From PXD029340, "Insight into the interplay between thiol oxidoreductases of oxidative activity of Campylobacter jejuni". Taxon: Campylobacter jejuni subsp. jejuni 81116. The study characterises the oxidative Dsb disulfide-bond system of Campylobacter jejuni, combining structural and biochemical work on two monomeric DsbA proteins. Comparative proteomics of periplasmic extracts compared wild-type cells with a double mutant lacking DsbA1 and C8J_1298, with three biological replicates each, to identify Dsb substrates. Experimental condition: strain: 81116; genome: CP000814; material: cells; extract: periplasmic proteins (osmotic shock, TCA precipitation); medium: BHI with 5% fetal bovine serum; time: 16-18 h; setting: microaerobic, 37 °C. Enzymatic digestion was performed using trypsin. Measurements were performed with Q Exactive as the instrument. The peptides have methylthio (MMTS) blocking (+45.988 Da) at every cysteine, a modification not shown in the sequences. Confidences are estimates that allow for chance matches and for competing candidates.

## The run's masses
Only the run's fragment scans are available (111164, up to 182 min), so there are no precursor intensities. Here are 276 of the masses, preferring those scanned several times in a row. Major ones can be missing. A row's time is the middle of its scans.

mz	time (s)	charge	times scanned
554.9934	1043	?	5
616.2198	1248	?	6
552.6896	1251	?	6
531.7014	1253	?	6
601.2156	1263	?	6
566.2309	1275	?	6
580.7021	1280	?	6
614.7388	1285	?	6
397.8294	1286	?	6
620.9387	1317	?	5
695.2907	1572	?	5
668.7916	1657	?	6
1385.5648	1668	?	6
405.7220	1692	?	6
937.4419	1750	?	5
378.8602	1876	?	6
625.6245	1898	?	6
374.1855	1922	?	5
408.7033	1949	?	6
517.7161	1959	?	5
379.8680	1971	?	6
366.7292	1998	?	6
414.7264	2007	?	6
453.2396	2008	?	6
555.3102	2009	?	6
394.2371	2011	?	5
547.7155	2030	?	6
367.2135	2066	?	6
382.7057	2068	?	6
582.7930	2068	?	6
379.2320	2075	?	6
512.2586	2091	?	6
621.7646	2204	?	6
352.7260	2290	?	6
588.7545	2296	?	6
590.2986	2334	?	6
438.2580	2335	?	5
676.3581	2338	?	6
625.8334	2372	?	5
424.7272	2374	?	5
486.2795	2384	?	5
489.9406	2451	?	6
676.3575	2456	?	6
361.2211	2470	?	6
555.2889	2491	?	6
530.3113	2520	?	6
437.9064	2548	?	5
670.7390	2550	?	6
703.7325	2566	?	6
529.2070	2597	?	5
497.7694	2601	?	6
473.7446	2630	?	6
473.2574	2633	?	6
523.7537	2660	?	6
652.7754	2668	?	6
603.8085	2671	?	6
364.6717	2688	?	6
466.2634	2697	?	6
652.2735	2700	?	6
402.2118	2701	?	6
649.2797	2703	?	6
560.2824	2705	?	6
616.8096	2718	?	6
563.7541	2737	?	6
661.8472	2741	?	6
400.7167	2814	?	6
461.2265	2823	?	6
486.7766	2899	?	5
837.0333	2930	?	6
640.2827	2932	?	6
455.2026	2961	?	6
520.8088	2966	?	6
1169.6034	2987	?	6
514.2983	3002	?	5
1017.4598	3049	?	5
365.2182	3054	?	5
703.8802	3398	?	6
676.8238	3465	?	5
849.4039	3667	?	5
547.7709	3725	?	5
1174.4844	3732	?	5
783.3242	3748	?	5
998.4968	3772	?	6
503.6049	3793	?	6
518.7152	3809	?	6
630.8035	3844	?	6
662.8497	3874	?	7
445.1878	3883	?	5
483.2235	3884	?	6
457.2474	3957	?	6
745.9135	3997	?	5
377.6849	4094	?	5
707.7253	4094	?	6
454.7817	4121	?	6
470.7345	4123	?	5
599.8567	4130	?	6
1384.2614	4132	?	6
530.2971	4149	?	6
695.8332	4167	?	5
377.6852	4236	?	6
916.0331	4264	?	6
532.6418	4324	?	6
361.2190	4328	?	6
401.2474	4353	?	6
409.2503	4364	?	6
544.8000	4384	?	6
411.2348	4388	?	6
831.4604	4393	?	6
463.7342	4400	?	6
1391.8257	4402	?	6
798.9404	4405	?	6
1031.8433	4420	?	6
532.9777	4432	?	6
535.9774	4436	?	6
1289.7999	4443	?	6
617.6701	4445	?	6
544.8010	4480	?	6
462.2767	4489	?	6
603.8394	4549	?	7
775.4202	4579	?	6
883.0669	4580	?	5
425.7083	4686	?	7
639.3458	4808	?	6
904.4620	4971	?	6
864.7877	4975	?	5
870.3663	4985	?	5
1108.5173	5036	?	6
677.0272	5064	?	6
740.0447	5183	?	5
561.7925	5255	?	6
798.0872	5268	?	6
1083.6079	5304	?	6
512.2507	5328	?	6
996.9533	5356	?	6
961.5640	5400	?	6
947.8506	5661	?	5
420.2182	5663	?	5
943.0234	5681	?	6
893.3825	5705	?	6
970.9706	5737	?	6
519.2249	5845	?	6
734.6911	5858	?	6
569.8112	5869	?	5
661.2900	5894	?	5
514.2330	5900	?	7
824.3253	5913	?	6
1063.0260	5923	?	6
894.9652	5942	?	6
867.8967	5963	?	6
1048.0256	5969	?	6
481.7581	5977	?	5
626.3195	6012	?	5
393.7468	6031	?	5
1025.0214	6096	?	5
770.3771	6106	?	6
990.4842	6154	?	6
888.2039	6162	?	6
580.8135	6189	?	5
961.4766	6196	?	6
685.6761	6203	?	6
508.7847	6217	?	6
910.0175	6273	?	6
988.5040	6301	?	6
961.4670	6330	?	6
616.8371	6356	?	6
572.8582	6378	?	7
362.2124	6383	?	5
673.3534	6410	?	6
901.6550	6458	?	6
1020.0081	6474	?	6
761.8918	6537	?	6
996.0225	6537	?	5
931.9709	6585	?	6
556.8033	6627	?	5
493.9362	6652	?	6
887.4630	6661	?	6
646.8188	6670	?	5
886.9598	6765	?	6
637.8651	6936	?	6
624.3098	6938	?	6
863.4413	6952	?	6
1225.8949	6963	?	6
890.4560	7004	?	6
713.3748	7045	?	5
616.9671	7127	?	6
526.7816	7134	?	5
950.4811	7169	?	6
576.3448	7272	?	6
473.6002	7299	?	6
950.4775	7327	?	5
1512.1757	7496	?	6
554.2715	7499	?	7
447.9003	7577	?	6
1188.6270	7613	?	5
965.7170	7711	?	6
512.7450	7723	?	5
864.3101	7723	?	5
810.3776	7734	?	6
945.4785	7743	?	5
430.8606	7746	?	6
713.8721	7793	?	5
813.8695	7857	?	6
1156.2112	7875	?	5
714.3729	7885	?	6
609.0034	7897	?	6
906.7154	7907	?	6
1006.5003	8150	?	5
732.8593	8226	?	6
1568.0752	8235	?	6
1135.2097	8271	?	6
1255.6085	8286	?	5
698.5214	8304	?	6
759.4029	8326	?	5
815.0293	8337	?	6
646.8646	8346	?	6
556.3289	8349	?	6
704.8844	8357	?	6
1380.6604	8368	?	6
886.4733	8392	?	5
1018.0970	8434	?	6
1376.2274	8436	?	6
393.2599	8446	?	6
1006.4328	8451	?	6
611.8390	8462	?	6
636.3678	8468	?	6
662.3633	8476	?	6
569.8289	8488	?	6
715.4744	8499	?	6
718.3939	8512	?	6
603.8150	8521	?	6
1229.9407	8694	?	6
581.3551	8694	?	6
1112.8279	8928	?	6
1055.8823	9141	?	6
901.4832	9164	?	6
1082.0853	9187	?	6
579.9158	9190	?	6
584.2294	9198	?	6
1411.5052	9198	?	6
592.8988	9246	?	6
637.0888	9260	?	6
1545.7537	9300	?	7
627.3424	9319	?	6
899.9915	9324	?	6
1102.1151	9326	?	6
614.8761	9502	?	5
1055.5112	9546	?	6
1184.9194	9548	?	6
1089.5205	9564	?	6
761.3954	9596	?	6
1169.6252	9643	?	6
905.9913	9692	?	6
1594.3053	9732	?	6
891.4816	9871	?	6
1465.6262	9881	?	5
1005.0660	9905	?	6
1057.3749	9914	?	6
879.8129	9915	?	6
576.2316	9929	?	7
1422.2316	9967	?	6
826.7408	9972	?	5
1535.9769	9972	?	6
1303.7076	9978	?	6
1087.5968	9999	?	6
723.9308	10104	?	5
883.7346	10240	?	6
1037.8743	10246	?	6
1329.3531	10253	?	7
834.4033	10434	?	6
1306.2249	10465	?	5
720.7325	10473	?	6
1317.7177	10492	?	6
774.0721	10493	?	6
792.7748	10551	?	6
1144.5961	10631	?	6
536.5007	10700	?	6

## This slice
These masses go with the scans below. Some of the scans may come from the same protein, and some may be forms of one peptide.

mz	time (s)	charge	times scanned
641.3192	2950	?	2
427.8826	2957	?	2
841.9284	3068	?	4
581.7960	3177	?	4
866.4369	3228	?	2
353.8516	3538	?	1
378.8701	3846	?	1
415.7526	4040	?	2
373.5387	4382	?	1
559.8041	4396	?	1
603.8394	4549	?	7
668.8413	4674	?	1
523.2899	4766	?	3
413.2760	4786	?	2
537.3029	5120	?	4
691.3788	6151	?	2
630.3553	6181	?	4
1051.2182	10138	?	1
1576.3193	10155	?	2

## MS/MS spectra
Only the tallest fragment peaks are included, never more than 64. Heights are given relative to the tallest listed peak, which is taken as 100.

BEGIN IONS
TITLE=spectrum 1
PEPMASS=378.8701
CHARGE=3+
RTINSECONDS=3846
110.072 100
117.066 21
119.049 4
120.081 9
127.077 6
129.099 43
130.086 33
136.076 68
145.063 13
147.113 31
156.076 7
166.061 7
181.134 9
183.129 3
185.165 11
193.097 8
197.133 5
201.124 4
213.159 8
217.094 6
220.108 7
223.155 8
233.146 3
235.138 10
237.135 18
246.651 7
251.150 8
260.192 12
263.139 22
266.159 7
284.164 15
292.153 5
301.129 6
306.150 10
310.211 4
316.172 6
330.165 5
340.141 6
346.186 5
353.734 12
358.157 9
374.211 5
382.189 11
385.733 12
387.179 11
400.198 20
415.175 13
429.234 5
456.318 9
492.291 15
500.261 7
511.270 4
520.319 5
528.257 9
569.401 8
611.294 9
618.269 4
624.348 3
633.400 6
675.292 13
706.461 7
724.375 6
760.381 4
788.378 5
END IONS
Peak identities:
147.113 y1
260.192 y2
520.319 y4
633.400 y5
385.733 y6^2
145.063 b2
130.086 y1-17
456.318 y4-64
569.401 y5-64
706.461 y6-64
353.734 y6-64^2
117.066 a2
374.211 int(IM(ox)L)
415.175 int(GGYH)
511.270 int(HIM(ox)L)
110.072 H immonium
136.076 Y immonium
Sequences that fit: {"SGGYHIM(ox)LLK": "very high"}
Source protein: Copper chaperone PCu(A)C (GFF90_03185, A0A1E7NYK8)

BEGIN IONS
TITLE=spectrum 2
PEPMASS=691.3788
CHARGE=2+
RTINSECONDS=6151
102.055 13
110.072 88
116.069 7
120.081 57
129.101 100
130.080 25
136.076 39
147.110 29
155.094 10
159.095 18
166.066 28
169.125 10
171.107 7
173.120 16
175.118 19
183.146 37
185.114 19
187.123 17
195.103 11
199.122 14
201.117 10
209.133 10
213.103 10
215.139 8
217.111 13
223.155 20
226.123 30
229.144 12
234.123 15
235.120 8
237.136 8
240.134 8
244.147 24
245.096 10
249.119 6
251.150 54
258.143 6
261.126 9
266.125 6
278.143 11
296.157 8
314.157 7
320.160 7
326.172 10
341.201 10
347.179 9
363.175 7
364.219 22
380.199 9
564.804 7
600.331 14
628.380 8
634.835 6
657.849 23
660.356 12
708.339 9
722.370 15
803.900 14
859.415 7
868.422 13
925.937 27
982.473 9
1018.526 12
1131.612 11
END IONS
Peak identities:
147.110 y1
1018.526 y9
1131.612 y10
634.835 y11^2
251.150 b2
129.101 y1-18
223.155 a2
102.055 E immonium
110.072 H immonium
Sequences that fit: {"IHILNIMEEAAK": "low"}
Source protein: Polyribonucleotide nucleotidyltransferase (pnp, A8FMV9), if the peptide is right

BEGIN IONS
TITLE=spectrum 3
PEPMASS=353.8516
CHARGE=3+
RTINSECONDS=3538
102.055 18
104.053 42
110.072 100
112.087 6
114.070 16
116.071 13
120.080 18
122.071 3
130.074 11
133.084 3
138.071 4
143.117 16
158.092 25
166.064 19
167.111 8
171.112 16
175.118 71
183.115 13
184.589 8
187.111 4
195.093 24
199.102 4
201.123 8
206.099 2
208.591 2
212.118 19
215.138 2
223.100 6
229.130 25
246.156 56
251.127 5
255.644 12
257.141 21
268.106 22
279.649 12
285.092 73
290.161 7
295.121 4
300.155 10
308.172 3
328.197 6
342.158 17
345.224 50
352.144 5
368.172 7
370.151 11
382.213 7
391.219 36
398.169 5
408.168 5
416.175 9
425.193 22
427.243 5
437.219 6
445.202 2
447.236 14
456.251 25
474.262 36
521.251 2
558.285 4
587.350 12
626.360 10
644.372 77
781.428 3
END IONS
Peak identities:
175.118 y1
246.156 y2
345.224 y3
474.262 y4
587.350 y5
644.372 y6
781.428 y7
391.219 y7^2
416.175 b3
208.591 b3^2
158.092 y1-17
229.130 y2-17
328.197 y3-17
456.251 y4-18
626.360 y6-18
382.213 y7-18^2
143.117 int(GL-28)
171.112 int(GL)
300.155 int(GLE)
308.172 int(HGL)
342.158 int(FHG)
102.055 E immonium
104.053 M immonium
110.072 H immonium
112.087 R-17 immonium
120.080 F immonium
Sequences that fit: {"MFHGLEVAR": "very high"}
Source protein: Succinate--CoA ligase [ADP-forming] subunit beta (sucC, A8FKV6)

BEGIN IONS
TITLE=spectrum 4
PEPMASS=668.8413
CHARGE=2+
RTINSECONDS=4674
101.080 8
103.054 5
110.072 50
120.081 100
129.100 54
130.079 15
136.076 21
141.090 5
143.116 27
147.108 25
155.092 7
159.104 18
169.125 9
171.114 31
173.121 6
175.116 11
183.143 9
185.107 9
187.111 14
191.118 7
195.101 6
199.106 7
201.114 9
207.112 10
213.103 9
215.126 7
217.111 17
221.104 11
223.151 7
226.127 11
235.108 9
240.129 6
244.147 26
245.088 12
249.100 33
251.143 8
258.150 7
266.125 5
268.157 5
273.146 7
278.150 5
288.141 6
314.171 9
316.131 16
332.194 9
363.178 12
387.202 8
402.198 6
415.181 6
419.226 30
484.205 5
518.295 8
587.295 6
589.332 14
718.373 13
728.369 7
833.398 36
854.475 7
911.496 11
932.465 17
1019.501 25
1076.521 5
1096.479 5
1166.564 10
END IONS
Peak identities:
332.194 y3
419.226 y4
518.295 y5
589.332 y6
718.373 y7
833.398 y8
932.465 y9
1019.501 y10
1166.564 y11
171.114 b2
402.198 y4-17
387.202 b4-18
143.116 a2
415.181 int(VDEA)
120.081 F immonium
Sequences that fit: {"VAFSVDEAVSNAK": "very high"}
Source protein: Succinate--CoA ligase [ADP-forming] subunit beta (sucC, A8FKV6)

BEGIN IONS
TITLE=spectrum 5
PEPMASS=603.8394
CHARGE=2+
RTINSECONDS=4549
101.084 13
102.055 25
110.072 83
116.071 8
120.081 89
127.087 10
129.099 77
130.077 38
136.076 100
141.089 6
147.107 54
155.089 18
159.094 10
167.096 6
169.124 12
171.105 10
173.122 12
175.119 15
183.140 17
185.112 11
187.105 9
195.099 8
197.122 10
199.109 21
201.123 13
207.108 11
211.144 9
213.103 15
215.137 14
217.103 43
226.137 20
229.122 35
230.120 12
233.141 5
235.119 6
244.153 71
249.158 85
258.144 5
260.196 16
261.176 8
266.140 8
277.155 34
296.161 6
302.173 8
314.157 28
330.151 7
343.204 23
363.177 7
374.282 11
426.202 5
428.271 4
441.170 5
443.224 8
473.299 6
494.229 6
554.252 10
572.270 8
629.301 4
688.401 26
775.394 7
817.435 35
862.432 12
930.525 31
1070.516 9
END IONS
Peak identities:
473.299 y4
688.401 y7
817.435 y8
930.525 y9
277.155 b2
249.158 a2
102.055 E immonium
136.076 Y immonium
Sequences that fit: {"LYIESGANIVK": "moderate"}
Source protein: Succinate--CoA ligase [ADP-forming] subunit beta (sucC, A8FKV6), if the peptide is right

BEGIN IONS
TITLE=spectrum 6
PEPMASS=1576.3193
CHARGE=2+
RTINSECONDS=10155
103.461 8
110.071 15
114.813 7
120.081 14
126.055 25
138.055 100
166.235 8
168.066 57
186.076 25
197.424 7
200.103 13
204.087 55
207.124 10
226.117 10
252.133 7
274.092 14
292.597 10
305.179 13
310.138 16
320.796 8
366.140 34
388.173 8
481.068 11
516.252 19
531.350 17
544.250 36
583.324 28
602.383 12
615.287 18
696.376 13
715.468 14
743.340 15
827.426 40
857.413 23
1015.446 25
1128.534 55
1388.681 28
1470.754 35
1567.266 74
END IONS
Peak identities:
305.179 y3
531.350 y5
602.383 y6
715.468 y7
310.138 b3
544.250 b5
615.287 b6
743.340 b7
1015.446 b10
1128.534 b11
1388.681 b13
516.252 a5
110.071 H immonium
120.081 F immonium
Sequences that fit: {"(pyro)-QTPPHAQNSAIFLTIFNNTDKDIALISAK": "high"}
Source protein: Copper chaperone PCu(A)C (GFF90_03185, A0A1E7NYK8)

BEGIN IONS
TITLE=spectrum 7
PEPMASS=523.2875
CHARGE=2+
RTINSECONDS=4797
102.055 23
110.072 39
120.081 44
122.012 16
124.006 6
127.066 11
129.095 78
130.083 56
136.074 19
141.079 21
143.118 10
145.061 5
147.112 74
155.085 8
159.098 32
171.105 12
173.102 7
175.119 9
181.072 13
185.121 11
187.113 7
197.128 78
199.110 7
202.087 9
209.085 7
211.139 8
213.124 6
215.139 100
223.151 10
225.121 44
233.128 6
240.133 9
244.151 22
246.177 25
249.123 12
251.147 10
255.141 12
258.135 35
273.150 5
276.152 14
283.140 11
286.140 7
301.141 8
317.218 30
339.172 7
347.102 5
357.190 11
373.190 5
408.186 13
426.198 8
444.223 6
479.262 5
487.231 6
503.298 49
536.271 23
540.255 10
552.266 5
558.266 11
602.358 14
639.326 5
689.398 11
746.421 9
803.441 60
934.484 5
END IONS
Peak identities:
147.112 y1
246.177 y2
317.218 y3
503.298 y4
602.358 y5
689.398 y6
746.421 y7
803.441 y8
225.121 b2-18
426.198 b5-18
102.055 a1
215.139 a2
357.190 int(VWA)
373.190 int(SVW)
444.223 int(SVWA)
Sequences that fit: {"ELGGSVWAVK": "very high"}
Source protein: Succinate--CoA ligase [ADP-forming] subunit beta (sucC, A8FKV6)

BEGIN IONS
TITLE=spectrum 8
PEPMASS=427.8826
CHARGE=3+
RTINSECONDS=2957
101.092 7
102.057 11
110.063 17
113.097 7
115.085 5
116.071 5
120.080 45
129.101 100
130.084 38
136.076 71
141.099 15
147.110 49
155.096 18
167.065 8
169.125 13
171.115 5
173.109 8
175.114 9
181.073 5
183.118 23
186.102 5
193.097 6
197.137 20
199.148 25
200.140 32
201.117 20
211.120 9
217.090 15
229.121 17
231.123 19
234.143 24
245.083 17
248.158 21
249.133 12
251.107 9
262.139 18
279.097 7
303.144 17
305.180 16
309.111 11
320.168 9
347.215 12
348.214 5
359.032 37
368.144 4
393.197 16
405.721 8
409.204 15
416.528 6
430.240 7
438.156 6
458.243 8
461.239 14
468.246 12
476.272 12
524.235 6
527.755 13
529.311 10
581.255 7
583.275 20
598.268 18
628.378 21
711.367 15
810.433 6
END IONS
Peak identities:
147.110 y1
234.143 y2
305.180 y3
468.246 y4
583.275 y5
711.367 y6
810.433 y7
405.721 y7^2
527.755 y9^2
129.101 y1-18
130.084 y1-17
461.239 y8-18^2
200.140 a2
136.076 Y immonium
Sequences that fit: {"NLDEVKDYASK": "very high"}
Source protein: Succinate--CoA ligase [ADP-forming] subunit beta (sucC, A8FKV6)

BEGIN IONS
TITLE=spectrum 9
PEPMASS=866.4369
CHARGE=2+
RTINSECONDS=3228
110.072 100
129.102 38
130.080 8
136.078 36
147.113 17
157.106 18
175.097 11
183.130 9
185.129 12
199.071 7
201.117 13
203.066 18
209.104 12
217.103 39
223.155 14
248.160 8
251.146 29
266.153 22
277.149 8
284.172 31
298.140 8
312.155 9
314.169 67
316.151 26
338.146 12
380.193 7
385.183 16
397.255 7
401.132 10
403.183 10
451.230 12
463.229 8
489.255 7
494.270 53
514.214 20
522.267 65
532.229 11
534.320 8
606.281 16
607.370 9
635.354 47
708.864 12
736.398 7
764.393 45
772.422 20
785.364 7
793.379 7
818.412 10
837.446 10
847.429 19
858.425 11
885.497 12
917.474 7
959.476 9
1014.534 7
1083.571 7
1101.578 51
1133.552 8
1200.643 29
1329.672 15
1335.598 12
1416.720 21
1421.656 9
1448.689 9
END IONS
Peak identities:
147.113 y1
284.172 y2
397.255 y3
534.320 y4
635.354 y5
772.422 y6
885.497 y7
1014.534 y8
1101.578 y9
1200.643 y10
1329.672 y11
1416.720 y12
708.864 y12^2
203.066 b2
316.151 b3
403.183 b4
532.229 b5
1335.598 b12
1448.689 b13
793.379 b14^2
129.102 y1-18
1083.571 y9-18
298.140 b3-18
514.214 b5-18
380.193 int(ELH)
489.255 int(LHTH)
110.072 H immonium
Sequences that fit: {"SDISEVSELHTHIHK": "very high"}
Source protein: Copper chaperone PCu(A)C (GFF90_03185, A0A1E7NYK8)

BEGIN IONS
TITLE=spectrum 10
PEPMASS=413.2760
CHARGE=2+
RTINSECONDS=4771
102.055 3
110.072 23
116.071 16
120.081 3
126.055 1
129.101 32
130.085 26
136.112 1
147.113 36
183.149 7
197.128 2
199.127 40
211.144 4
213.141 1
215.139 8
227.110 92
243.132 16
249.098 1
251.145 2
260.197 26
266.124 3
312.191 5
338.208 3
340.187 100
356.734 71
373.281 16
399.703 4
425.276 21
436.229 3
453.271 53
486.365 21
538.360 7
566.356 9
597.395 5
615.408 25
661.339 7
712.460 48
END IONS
Peak identities:
147.113 y1
260.197 y2
373.281 y3
486.365 y4
615.408 y5
712.460 y6
356.734 y6^2
211.144 b2
340.187 b3
453.271 b4
566.356 b5
129.101 y1-18
130.085 y1-17
597.395 y5-18
183.149 a2
312.191 a3
425.276 a4
538.360 a5
215.139 int(EI-28)
243.132 int(EI)
102.055 E immonium
Sequences that fit: {"IPEIIIK": "very high"}
Source protein: Copper chaperone PCu(A)C (GFF90_03185, A0A1E7NYK8)

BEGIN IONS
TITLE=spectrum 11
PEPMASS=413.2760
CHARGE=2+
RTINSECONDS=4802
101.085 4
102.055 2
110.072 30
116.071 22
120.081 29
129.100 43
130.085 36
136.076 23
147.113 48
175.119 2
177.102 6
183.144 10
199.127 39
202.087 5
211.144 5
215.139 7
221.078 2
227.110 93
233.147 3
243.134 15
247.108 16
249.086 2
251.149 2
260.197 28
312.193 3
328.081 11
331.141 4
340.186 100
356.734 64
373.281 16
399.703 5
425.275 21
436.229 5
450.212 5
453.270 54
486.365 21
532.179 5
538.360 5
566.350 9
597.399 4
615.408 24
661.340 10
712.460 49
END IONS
Same precursor as scan 10. Recurring here: scan 10's b5, y1, y2, y3, y4, y5, y6 and y6^2.
Peak identities:
147.113 y1
260.197 y2
373.281 y3
486.365 y4
615.408 y5
712.460 y6
356.734 y6^2
211.144 b2
340.186 b3
453.270 b4
566.350 b5
130.085 y1-17
597.399 y5-18
312.193 a3
425.275 a4
538.360 a5
215.139 int(EI-28)
243.134 int(EI)
102.055 E immonium
Sequences that fit: {"IPEIIIK": "very high"}
Source protein: Copper chaperone PCu(A)C (GFF90_03185, A0A1E7NYK8)

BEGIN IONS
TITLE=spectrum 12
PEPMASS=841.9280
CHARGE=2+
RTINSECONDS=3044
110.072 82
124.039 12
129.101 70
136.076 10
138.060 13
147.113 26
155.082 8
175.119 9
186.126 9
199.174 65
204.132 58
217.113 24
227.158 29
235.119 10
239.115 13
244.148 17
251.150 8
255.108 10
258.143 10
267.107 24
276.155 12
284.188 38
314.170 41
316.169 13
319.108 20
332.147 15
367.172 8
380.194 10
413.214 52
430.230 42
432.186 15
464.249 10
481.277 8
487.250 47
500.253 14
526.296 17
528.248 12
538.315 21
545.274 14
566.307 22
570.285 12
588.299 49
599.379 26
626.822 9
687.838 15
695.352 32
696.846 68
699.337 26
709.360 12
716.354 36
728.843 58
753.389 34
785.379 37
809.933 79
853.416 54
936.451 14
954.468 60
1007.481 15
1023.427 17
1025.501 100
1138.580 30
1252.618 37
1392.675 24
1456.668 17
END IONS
Peak identities:
147.113 y1
204.132 y2
430.230 y4
487.250 y5
588.299 y6
716.354 y7
853.416 y8
954.468 y9
1025.501 y10
1138.580 y11
1252.618 y12
626.822 y12^2
1456.668 y14
728.843 y14^2
785.379 y15^2
545.274 b5
129.101 y1-18
570.285 y6-18
699.337 y7-17
936.451 y9-18
1007.481 y10-18
1392.675 y14-64
696.846 y14-64^2
753.389 y15-64^2
413.214 b4-18
481.277 b5-64
528.248 b5-17
809.933 parent-64^2
155.082 int(GP)
239.115 int(TH)
319.108 int(GM(ox)N)
367.172 int(THQ)
110.072 H immonium
Sequences that fit: {"ILGM(ox)NLATHQTGPEGK": "very high"}
Source protein: Succinate--CoA ligase [ADP-forming] subunit beta (sucC, A8FKV6)

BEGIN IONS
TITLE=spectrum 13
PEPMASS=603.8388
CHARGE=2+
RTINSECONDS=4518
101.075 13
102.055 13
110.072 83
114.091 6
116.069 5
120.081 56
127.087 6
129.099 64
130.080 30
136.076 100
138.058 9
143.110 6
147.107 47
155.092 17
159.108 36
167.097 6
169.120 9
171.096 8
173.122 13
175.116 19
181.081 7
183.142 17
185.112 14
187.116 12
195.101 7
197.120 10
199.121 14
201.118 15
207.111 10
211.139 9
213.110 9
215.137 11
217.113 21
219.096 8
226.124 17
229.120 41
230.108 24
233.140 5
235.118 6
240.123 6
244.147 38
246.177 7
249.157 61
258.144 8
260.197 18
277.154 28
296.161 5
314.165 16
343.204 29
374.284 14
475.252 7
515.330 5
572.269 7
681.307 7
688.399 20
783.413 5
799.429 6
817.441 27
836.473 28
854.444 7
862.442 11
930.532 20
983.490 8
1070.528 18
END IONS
Peak identities:
246.177 y2
688.399 y7
817.441 y8
930.532 y9
277.154 b2
799.429 y8-18
249.157 a2
102.055 E immonium
136.076 Y immonium
Sequences that fit: {"LYIESGANIVK": "moderate"}
Source protein: Succinate--CoA ligase [ADP-forming] subunit beta (sucC, A8FKV6), if the peptide is right

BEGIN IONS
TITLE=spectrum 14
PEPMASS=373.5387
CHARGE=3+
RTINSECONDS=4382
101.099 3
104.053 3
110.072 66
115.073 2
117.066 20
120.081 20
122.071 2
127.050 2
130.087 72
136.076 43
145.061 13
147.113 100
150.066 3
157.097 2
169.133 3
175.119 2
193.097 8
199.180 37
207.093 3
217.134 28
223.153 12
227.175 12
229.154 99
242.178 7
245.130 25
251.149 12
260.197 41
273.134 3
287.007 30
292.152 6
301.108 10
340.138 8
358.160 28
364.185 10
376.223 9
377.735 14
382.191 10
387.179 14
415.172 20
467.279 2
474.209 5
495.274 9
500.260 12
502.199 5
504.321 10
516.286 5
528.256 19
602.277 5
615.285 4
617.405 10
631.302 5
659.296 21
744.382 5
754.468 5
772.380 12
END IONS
Relative to scan 1, the neutral mass is about 15.99 Da lighter. Shared peaks include scan 1's b2, y1 and y2. Moved by the same mass, divided by the ion's charge: that scan's y4 to 504.321, y5 to 617.405, y6^2 to 377.735.
Peak identities:
147.113 y1
260.197 y2
504.321 y4
617.405 y5
754.468 y6
377.735 y6^2
516.286 y9^2
145.061 b2
502.199 b5
615.285 b6
130.087 y1-17
127.050 b2-18
117.066 a2
474.209 a5
199.180 int(LL-28)
223.153 int(HI-28)
227.175 int(LL)
245.130 int(IM)
251.149 int(HI)
382.191 int(HIM)
415.172 int(GGYH)
495.274 int(HIML)
104.053 M immonium
110.072 H immonium
136.076 Y immonium
Sequences that fit: {"SGGYHIMLLK": "very high"}
Source protein: Copper chaperone PCu(A)C (GFF90_03185, A0A1E7NYK8)

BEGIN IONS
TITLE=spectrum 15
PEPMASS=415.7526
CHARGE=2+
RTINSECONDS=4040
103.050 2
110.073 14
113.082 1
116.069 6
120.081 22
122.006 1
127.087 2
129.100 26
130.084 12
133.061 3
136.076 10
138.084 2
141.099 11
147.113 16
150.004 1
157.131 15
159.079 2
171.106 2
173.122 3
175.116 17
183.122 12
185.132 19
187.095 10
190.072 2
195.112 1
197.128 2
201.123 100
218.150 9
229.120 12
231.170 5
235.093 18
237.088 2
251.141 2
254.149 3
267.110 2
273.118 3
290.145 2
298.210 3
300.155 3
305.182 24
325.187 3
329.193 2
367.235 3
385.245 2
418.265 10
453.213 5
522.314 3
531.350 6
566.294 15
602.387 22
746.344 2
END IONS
Compared with scan 6, this peptide measures about 2321.13 Da lighter. Recurring here: scan 6's y3, y5 and y6.
Peak identities:
147.113 y1
218.150 y2
305.182 y3
418.265 y4
531.350 y5
602.387 y6
229.120 b2
300.155 b3
130.084 y1-17
201.123 a2
298.210 int(IAL)
385.245 int(ALIS)
Sequences that fit: {"DIALISAK": "very high"}
Source protein: Copper chaperone PCu(A)C (GFF90_03185, A0A1E7NYK8)

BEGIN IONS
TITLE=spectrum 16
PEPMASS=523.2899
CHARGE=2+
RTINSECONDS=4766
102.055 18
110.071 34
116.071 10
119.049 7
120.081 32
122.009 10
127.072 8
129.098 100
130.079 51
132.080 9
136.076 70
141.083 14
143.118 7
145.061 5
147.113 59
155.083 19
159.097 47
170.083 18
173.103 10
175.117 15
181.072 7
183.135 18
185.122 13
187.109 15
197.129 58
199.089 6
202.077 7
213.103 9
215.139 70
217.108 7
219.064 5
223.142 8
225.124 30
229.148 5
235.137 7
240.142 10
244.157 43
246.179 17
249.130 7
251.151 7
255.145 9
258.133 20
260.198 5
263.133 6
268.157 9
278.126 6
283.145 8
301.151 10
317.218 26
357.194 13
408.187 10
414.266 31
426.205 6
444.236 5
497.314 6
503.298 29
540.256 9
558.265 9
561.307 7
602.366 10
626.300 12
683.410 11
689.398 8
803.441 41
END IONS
Same precursor as scan 7. Recurring here: that scan's y1, y2, y3, y4, y5, y6 and y8.
Peak identities:
147.113 y1
246.179 y2
317.218 y3
503.298 y4
602.366 y5
689.398 y6
803.441 y8
225.124 b2-18
102.055 a1
215.139 a2
301.151 int(GGSV)
357.194 int(VWA)
Sequences that fit: {"ELGGSVWAVK": "high"}
Source protein: Succinate--CoA ligase [ADP-forming] subunit beta (sucC, A8FKV6)

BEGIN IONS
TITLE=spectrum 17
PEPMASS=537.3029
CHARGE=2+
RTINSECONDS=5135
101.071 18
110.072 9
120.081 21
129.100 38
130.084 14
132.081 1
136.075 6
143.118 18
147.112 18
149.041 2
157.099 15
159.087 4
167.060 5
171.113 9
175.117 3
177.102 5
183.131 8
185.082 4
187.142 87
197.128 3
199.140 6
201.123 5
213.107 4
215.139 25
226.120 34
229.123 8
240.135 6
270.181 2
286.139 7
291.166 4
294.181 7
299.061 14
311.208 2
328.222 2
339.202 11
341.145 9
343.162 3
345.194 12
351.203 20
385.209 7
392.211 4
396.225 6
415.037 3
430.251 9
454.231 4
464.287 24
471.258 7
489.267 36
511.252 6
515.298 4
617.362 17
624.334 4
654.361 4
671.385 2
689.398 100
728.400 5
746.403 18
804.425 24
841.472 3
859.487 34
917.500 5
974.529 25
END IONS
Peak identities:
147.112 y1
294.181 y2
351.203 y3
464.287 y4
689.398 y6
804.425 y7
917.500 y8
974.529 y9
157.099 b2
270.181 b3
385.209 b4
130.084 y1-17
129.100 a2
286.139 int(GID)
339.202 int(PQI)
341.145 int(DPQ)
396.225 int(PQIG)
454.231 int(IDPQ)
101.071 Q immonium
120.081 F immonium
Sequences that fit: {"VGIDPQIGFK": "very high"}
Source protein: Succinate--CoA ligase [ADP-forming] subunit beta (sucC, A8FKV6)

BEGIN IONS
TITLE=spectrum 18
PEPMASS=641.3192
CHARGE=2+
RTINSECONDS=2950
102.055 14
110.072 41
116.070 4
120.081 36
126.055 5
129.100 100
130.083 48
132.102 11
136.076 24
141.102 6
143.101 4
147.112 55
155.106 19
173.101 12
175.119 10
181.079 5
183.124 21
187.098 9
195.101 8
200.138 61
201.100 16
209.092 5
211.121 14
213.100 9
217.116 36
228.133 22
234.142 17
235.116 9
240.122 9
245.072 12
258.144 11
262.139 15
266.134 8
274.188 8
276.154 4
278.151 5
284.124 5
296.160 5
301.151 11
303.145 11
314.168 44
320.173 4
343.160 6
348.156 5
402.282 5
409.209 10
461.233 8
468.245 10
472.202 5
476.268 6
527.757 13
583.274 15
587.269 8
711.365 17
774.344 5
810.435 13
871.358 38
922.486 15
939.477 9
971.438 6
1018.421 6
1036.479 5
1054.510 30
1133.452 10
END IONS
The same neutral mass as scan 8, in a different charge state and at about the same time. The peaks in common include that scan's y1, y2, y4, y5, y6, y7 and y9^2.
Peak identities:
147.112 y1
234.142 y2
468.245 y4
583.274 y5
711.365 y6
810.435 y7
939.477 y8
1054.510 y9
527.757 y9^2
228.133 b2
343.160 b3
472.202 b4
217.116 y2-17
461.233 y8-18^2
1036.479 y9-18
200.138 a2
102.055 E immonium
136.076 Y immonium
Sequences that fit: {"NLDEVKDYASK": "very high"}
Source protein: Succinate--CoA ligase [ADP-forming] subunit beta (sucC, A8FKV6)

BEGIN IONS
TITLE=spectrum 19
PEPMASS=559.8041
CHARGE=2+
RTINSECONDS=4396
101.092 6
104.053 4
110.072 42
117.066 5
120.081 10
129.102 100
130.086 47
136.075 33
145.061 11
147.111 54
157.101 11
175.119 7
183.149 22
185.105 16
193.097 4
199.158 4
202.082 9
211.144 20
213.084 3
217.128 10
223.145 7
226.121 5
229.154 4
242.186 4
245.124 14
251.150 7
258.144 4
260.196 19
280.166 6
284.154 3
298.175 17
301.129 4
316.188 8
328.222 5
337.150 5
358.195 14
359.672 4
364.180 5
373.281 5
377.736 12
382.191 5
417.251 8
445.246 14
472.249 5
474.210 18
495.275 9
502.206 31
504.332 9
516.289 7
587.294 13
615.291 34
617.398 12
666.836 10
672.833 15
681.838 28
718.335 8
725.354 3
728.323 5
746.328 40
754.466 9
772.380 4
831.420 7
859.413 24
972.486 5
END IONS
The same neutral mass as scan 14, at another charge and at about the same time. Shared peaks include that scan's b5, b6, y1, y2, y5, y6, y6^2 and y9^2.
Peak identities:
147.111 y1
260.196 y2
373.281 y3
617.398 y5
754.466 y6
377.736 y6^2
516.289 y9^2
145.061 b2
202.082 b3
502.206 b5
615.291 b6
746.328 b7
859.413 b8
972.486 b9
129.102 y1-18
130.086 y1-17
242.186 y2-18
728.323 b7-18
117.066 a2
474.210 a5
587.294 a6
718.335 a7
831.420 a8
251.150 int(HI)
301.129 int(YH)
382.191 int(HIM)
495.275 int(HIML)
104.053 M immonium
110.072 H immonium
136.075 Y immonium
Sequences that fit: {"SGGYHIMLLK": "very high"}
Source protein: Copper chaperone PCu(A)C (GFF90_03185, A0A1E7NYK8)

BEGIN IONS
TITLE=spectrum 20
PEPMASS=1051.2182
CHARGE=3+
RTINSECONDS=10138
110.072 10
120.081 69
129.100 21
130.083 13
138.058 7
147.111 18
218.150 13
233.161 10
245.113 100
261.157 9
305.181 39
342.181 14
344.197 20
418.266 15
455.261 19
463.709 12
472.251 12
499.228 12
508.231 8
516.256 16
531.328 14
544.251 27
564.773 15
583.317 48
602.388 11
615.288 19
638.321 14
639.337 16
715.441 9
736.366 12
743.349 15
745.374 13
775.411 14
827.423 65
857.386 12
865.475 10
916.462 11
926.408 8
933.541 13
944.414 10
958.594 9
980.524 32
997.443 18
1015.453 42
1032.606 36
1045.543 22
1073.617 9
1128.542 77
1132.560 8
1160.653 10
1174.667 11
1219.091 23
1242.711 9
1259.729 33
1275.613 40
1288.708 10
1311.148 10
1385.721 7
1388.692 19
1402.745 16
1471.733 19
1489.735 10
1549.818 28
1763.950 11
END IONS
Same neutral mass as scan 6, in a different charge state and at about the same time. The peaks in common include scan 6's b5, b6, b7, b10, b11, b13, y3 and y6.
Peak identities:
147.111 y1
218.150 y2
305.181 y3
418.266 y4
602.388 y6
958.594 y9
1073.617 y10
1174.667 y11
1288.708 y12
1402.745 y13
1549.818 y14
775.411 y14^2
1763.950 y16
980.524 y27^3
544.251 b5
615.288 b6
743.349 b7
857.386 b8
944.414 b9
1015.453 b10
508.231 b10^2
1128.542 b11
564.773 b11^2
1275.613 b12
1388.692 b13
1489.735 b14
745.374 b14^2
1219.091 b22^2
1311.148 b24^2
1385.721 y13-17
926.408 b9-18
463.709 b9-18^2
997.443 b10-18
499.228 b10-18^2
1471.733 b14-18
736.366 b14-18^2
516.256 a5
1045.543 parent-17^3
261.157 int(IF)
110.072 H immonium
120.081 F immonium
Sequences that fit: {"(pyro)-QTPPHAQNSAIFLTIFNNTDKDIALISAK": "very high"}
Source protein: Copper chaperone PCu(A)C (GFF90_03185, A0A1E7NYK8)

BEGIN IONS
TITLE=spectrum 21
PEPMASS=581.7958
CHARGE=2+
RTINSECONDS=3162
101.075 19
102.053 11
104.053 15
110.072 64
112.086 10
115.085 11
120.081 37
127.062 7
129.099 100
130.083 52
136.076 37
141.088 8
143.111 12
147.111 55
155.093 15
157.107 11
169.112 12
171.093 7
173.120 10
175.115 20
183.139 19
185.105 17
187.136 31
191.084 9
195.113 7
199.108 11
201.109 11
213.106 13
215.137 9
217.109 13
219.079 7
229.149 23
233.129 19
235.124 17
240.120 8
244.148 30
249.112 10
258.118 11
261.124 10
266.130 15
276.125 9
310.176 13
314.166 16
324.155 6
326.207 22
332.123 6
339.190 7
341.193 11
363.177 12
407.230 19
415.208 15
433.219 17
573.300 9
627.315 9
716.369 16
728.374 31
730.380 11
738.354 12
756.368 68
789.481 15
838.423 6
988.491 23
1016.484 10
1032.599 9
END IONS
Peak identities:
147.111 y1
310.176 y2
407.230 y3
730.380 y6
433.219 b3
314.166 b5^2
756.368 b6
1016.484 b8
415.208 b3-18
738.354 b6-18
102.053 a1
728.374 a6
988.491 a8
324.155 int(PPE)
112.086 R-17 immonium
120.081 F immonium
136.076 Y immonium
Sequences that fit: {"EFRPPEPYK": "very high"}
Source protein: Large ribosomal subunit protein uL6 (rplF, A8FP06)

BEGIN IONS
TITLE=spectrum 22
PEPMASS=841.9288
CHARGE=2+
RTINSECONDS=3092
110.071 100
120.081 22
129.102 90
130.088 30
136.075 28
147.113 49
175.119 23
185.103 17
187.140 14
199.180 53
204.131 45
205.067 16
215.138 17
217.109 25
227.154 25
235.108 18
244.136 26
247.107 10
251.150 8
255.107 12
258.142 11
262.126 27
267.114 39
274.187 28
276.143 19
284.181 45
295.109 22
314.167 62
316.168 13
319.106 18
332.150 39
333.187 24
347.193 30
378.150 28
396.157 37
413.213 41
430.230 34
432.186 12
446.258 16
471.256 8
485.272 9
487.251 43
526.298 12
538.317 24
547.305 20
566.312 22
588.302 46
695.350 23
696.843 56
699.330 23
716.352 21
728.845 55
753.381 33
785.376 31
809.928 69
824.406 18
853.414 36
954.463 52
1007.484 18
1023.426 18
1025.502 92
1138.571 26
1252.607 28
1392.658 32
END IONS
Same precursor as scan 12. The peaks in common include that scan's y5, y6, y7, y8, y9, y10, y11 and y14^2.
Peak identities:
147.113 y1
204.131 y2
430.230 y4
487.251 y5
588.302 y6
716.352 y7
853.414 y8
954.463 y9
1025.502 y10
1138.571 y11
728.845 y14^2
129.102 y1-18
130.088 y1-17
699.330 y7-17
1007.484 y10-18
696.843 y14-64^2
199.180 a2
809.928 parent-64^2
319.106 int(GM(ox)N)
110.071 H immonium
Sequences that fit: {"ILGM(ox)NLATHQTGPEGK": "very high"}
Source protein: Succinate--CoA ligase [ADP-forming] subunit beta (sucC, A8FKV6)

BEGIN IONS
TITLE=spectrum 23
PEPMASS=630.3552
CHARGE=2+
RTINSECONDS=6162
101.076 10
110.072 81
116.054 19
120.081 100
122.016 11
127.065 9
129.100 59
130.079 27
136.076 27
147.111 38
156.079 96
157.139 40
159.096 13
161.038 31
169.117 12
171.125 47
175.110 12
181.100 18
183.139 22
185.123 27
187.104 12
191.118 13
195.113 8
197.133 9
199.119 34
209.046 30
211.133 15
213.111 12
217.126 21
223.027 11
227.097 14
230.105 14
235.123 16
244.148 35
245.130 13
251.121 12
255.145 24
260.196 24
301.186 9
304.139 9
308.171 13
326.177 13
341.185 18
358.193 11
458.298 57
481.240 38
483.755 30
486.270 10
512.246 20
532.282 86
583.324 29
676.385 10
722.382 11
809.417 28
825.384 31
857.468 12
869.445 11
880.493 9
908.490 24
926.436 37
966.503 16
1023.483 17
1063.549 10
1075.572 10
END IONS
Peak identities:
147.111 y1
260.196 y2
458.298 y4
857.468 y8
1075.572 y10
129.100 y1-18
120.081 F immonium
Sequences that fit: {"AIFADNGIPTLK": "moderate"}
Source protein: Succinate--CoA ligase [ADP-forming] subunit beta (sucC, A8FKV6), if the peptide is right

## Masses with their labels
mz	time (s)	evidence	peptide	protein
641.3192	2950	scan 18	NLDEVKDYASK	sucC
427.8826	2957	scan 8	NLDEVKDYASK	sucC
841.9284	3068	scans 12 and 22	ILGM(ox)NLATHQTGPEGK	sucC
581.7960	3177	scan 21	EFRPPEPYK	rplF
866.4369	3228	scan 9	SDISEVSELHTHIHK	Copper chaperone PCu(A)C (A0A1E7NYK8)
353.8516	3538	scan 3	MFHGLEVAR	sucC
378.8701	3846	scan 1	SGGYHIM(ox)LLK	Copper chaperone PCu(A)C (A0A1E7NYK8)
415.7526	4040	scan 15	DIALISAK	Copper chaperone PCu(A)C (A0A1E7NYK8)
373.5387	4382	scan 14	SGGYHIMLLK	Copper chaperone PCu(A)C (A0A1E7NYK8)
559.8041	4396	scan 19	SGGYHIMLLK	Copper chaperone PCu(A)C (A0A1E7NYK8)
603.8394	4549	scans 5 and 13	LYIESGANIVK (uncertain)	sucC, if the peptide is right
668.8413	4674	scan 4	VAFSVDEAVSNAK	sucC
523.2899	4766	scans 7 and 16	ELGGSVWAVK	sucC
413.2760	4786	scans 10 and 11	IPEIIIK	Copper chaperone PCu(A)C (A0A1E7NYK8)
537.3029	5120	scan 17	VGIDPQIGFK	sucC
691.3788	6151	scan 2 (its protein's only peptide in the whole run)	IHILNIMEEAAK (uncertain)	pnp, if the peptide is right (rests on one peptide)
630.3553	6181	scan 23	AIFADNGIPTLK (uncertain)	sucC, if the peptide is right
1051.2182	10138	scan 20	(pyro)-QTPPHAQNSAIFLTIFNNTDKDIALISAK	Copper chaperone PCu(A)C (A0A1E7NYK8)
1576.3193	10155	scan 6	(pyro)-QTPPHAQNSAIFLTIFNNTDKDIALISAK	Copper chaperone PCu(A)C (A0A1E7NYK8)

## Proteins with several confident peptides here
- Scans 1, 6, 9, 10, 11, 14, 15, 19 and 20: 5 peptides of Copper chaperone PCu(A)C (GFF90_03185, A0A1E7NYK8). These scans cover residues 30-73, 82-88 and 97-106 of its 139 residues.
- Scans 3, 4, 7, 8, 12, 16, 17, 18 and 22: 6 peptides of Succinate--CoA ligase [ADP-forming] subunit beta (sucC, A8FKV6). These scans cover residues 24-46, 65-91 and 147-165 of its 387 residues. Scans 5, 13 and 23 may belong here too.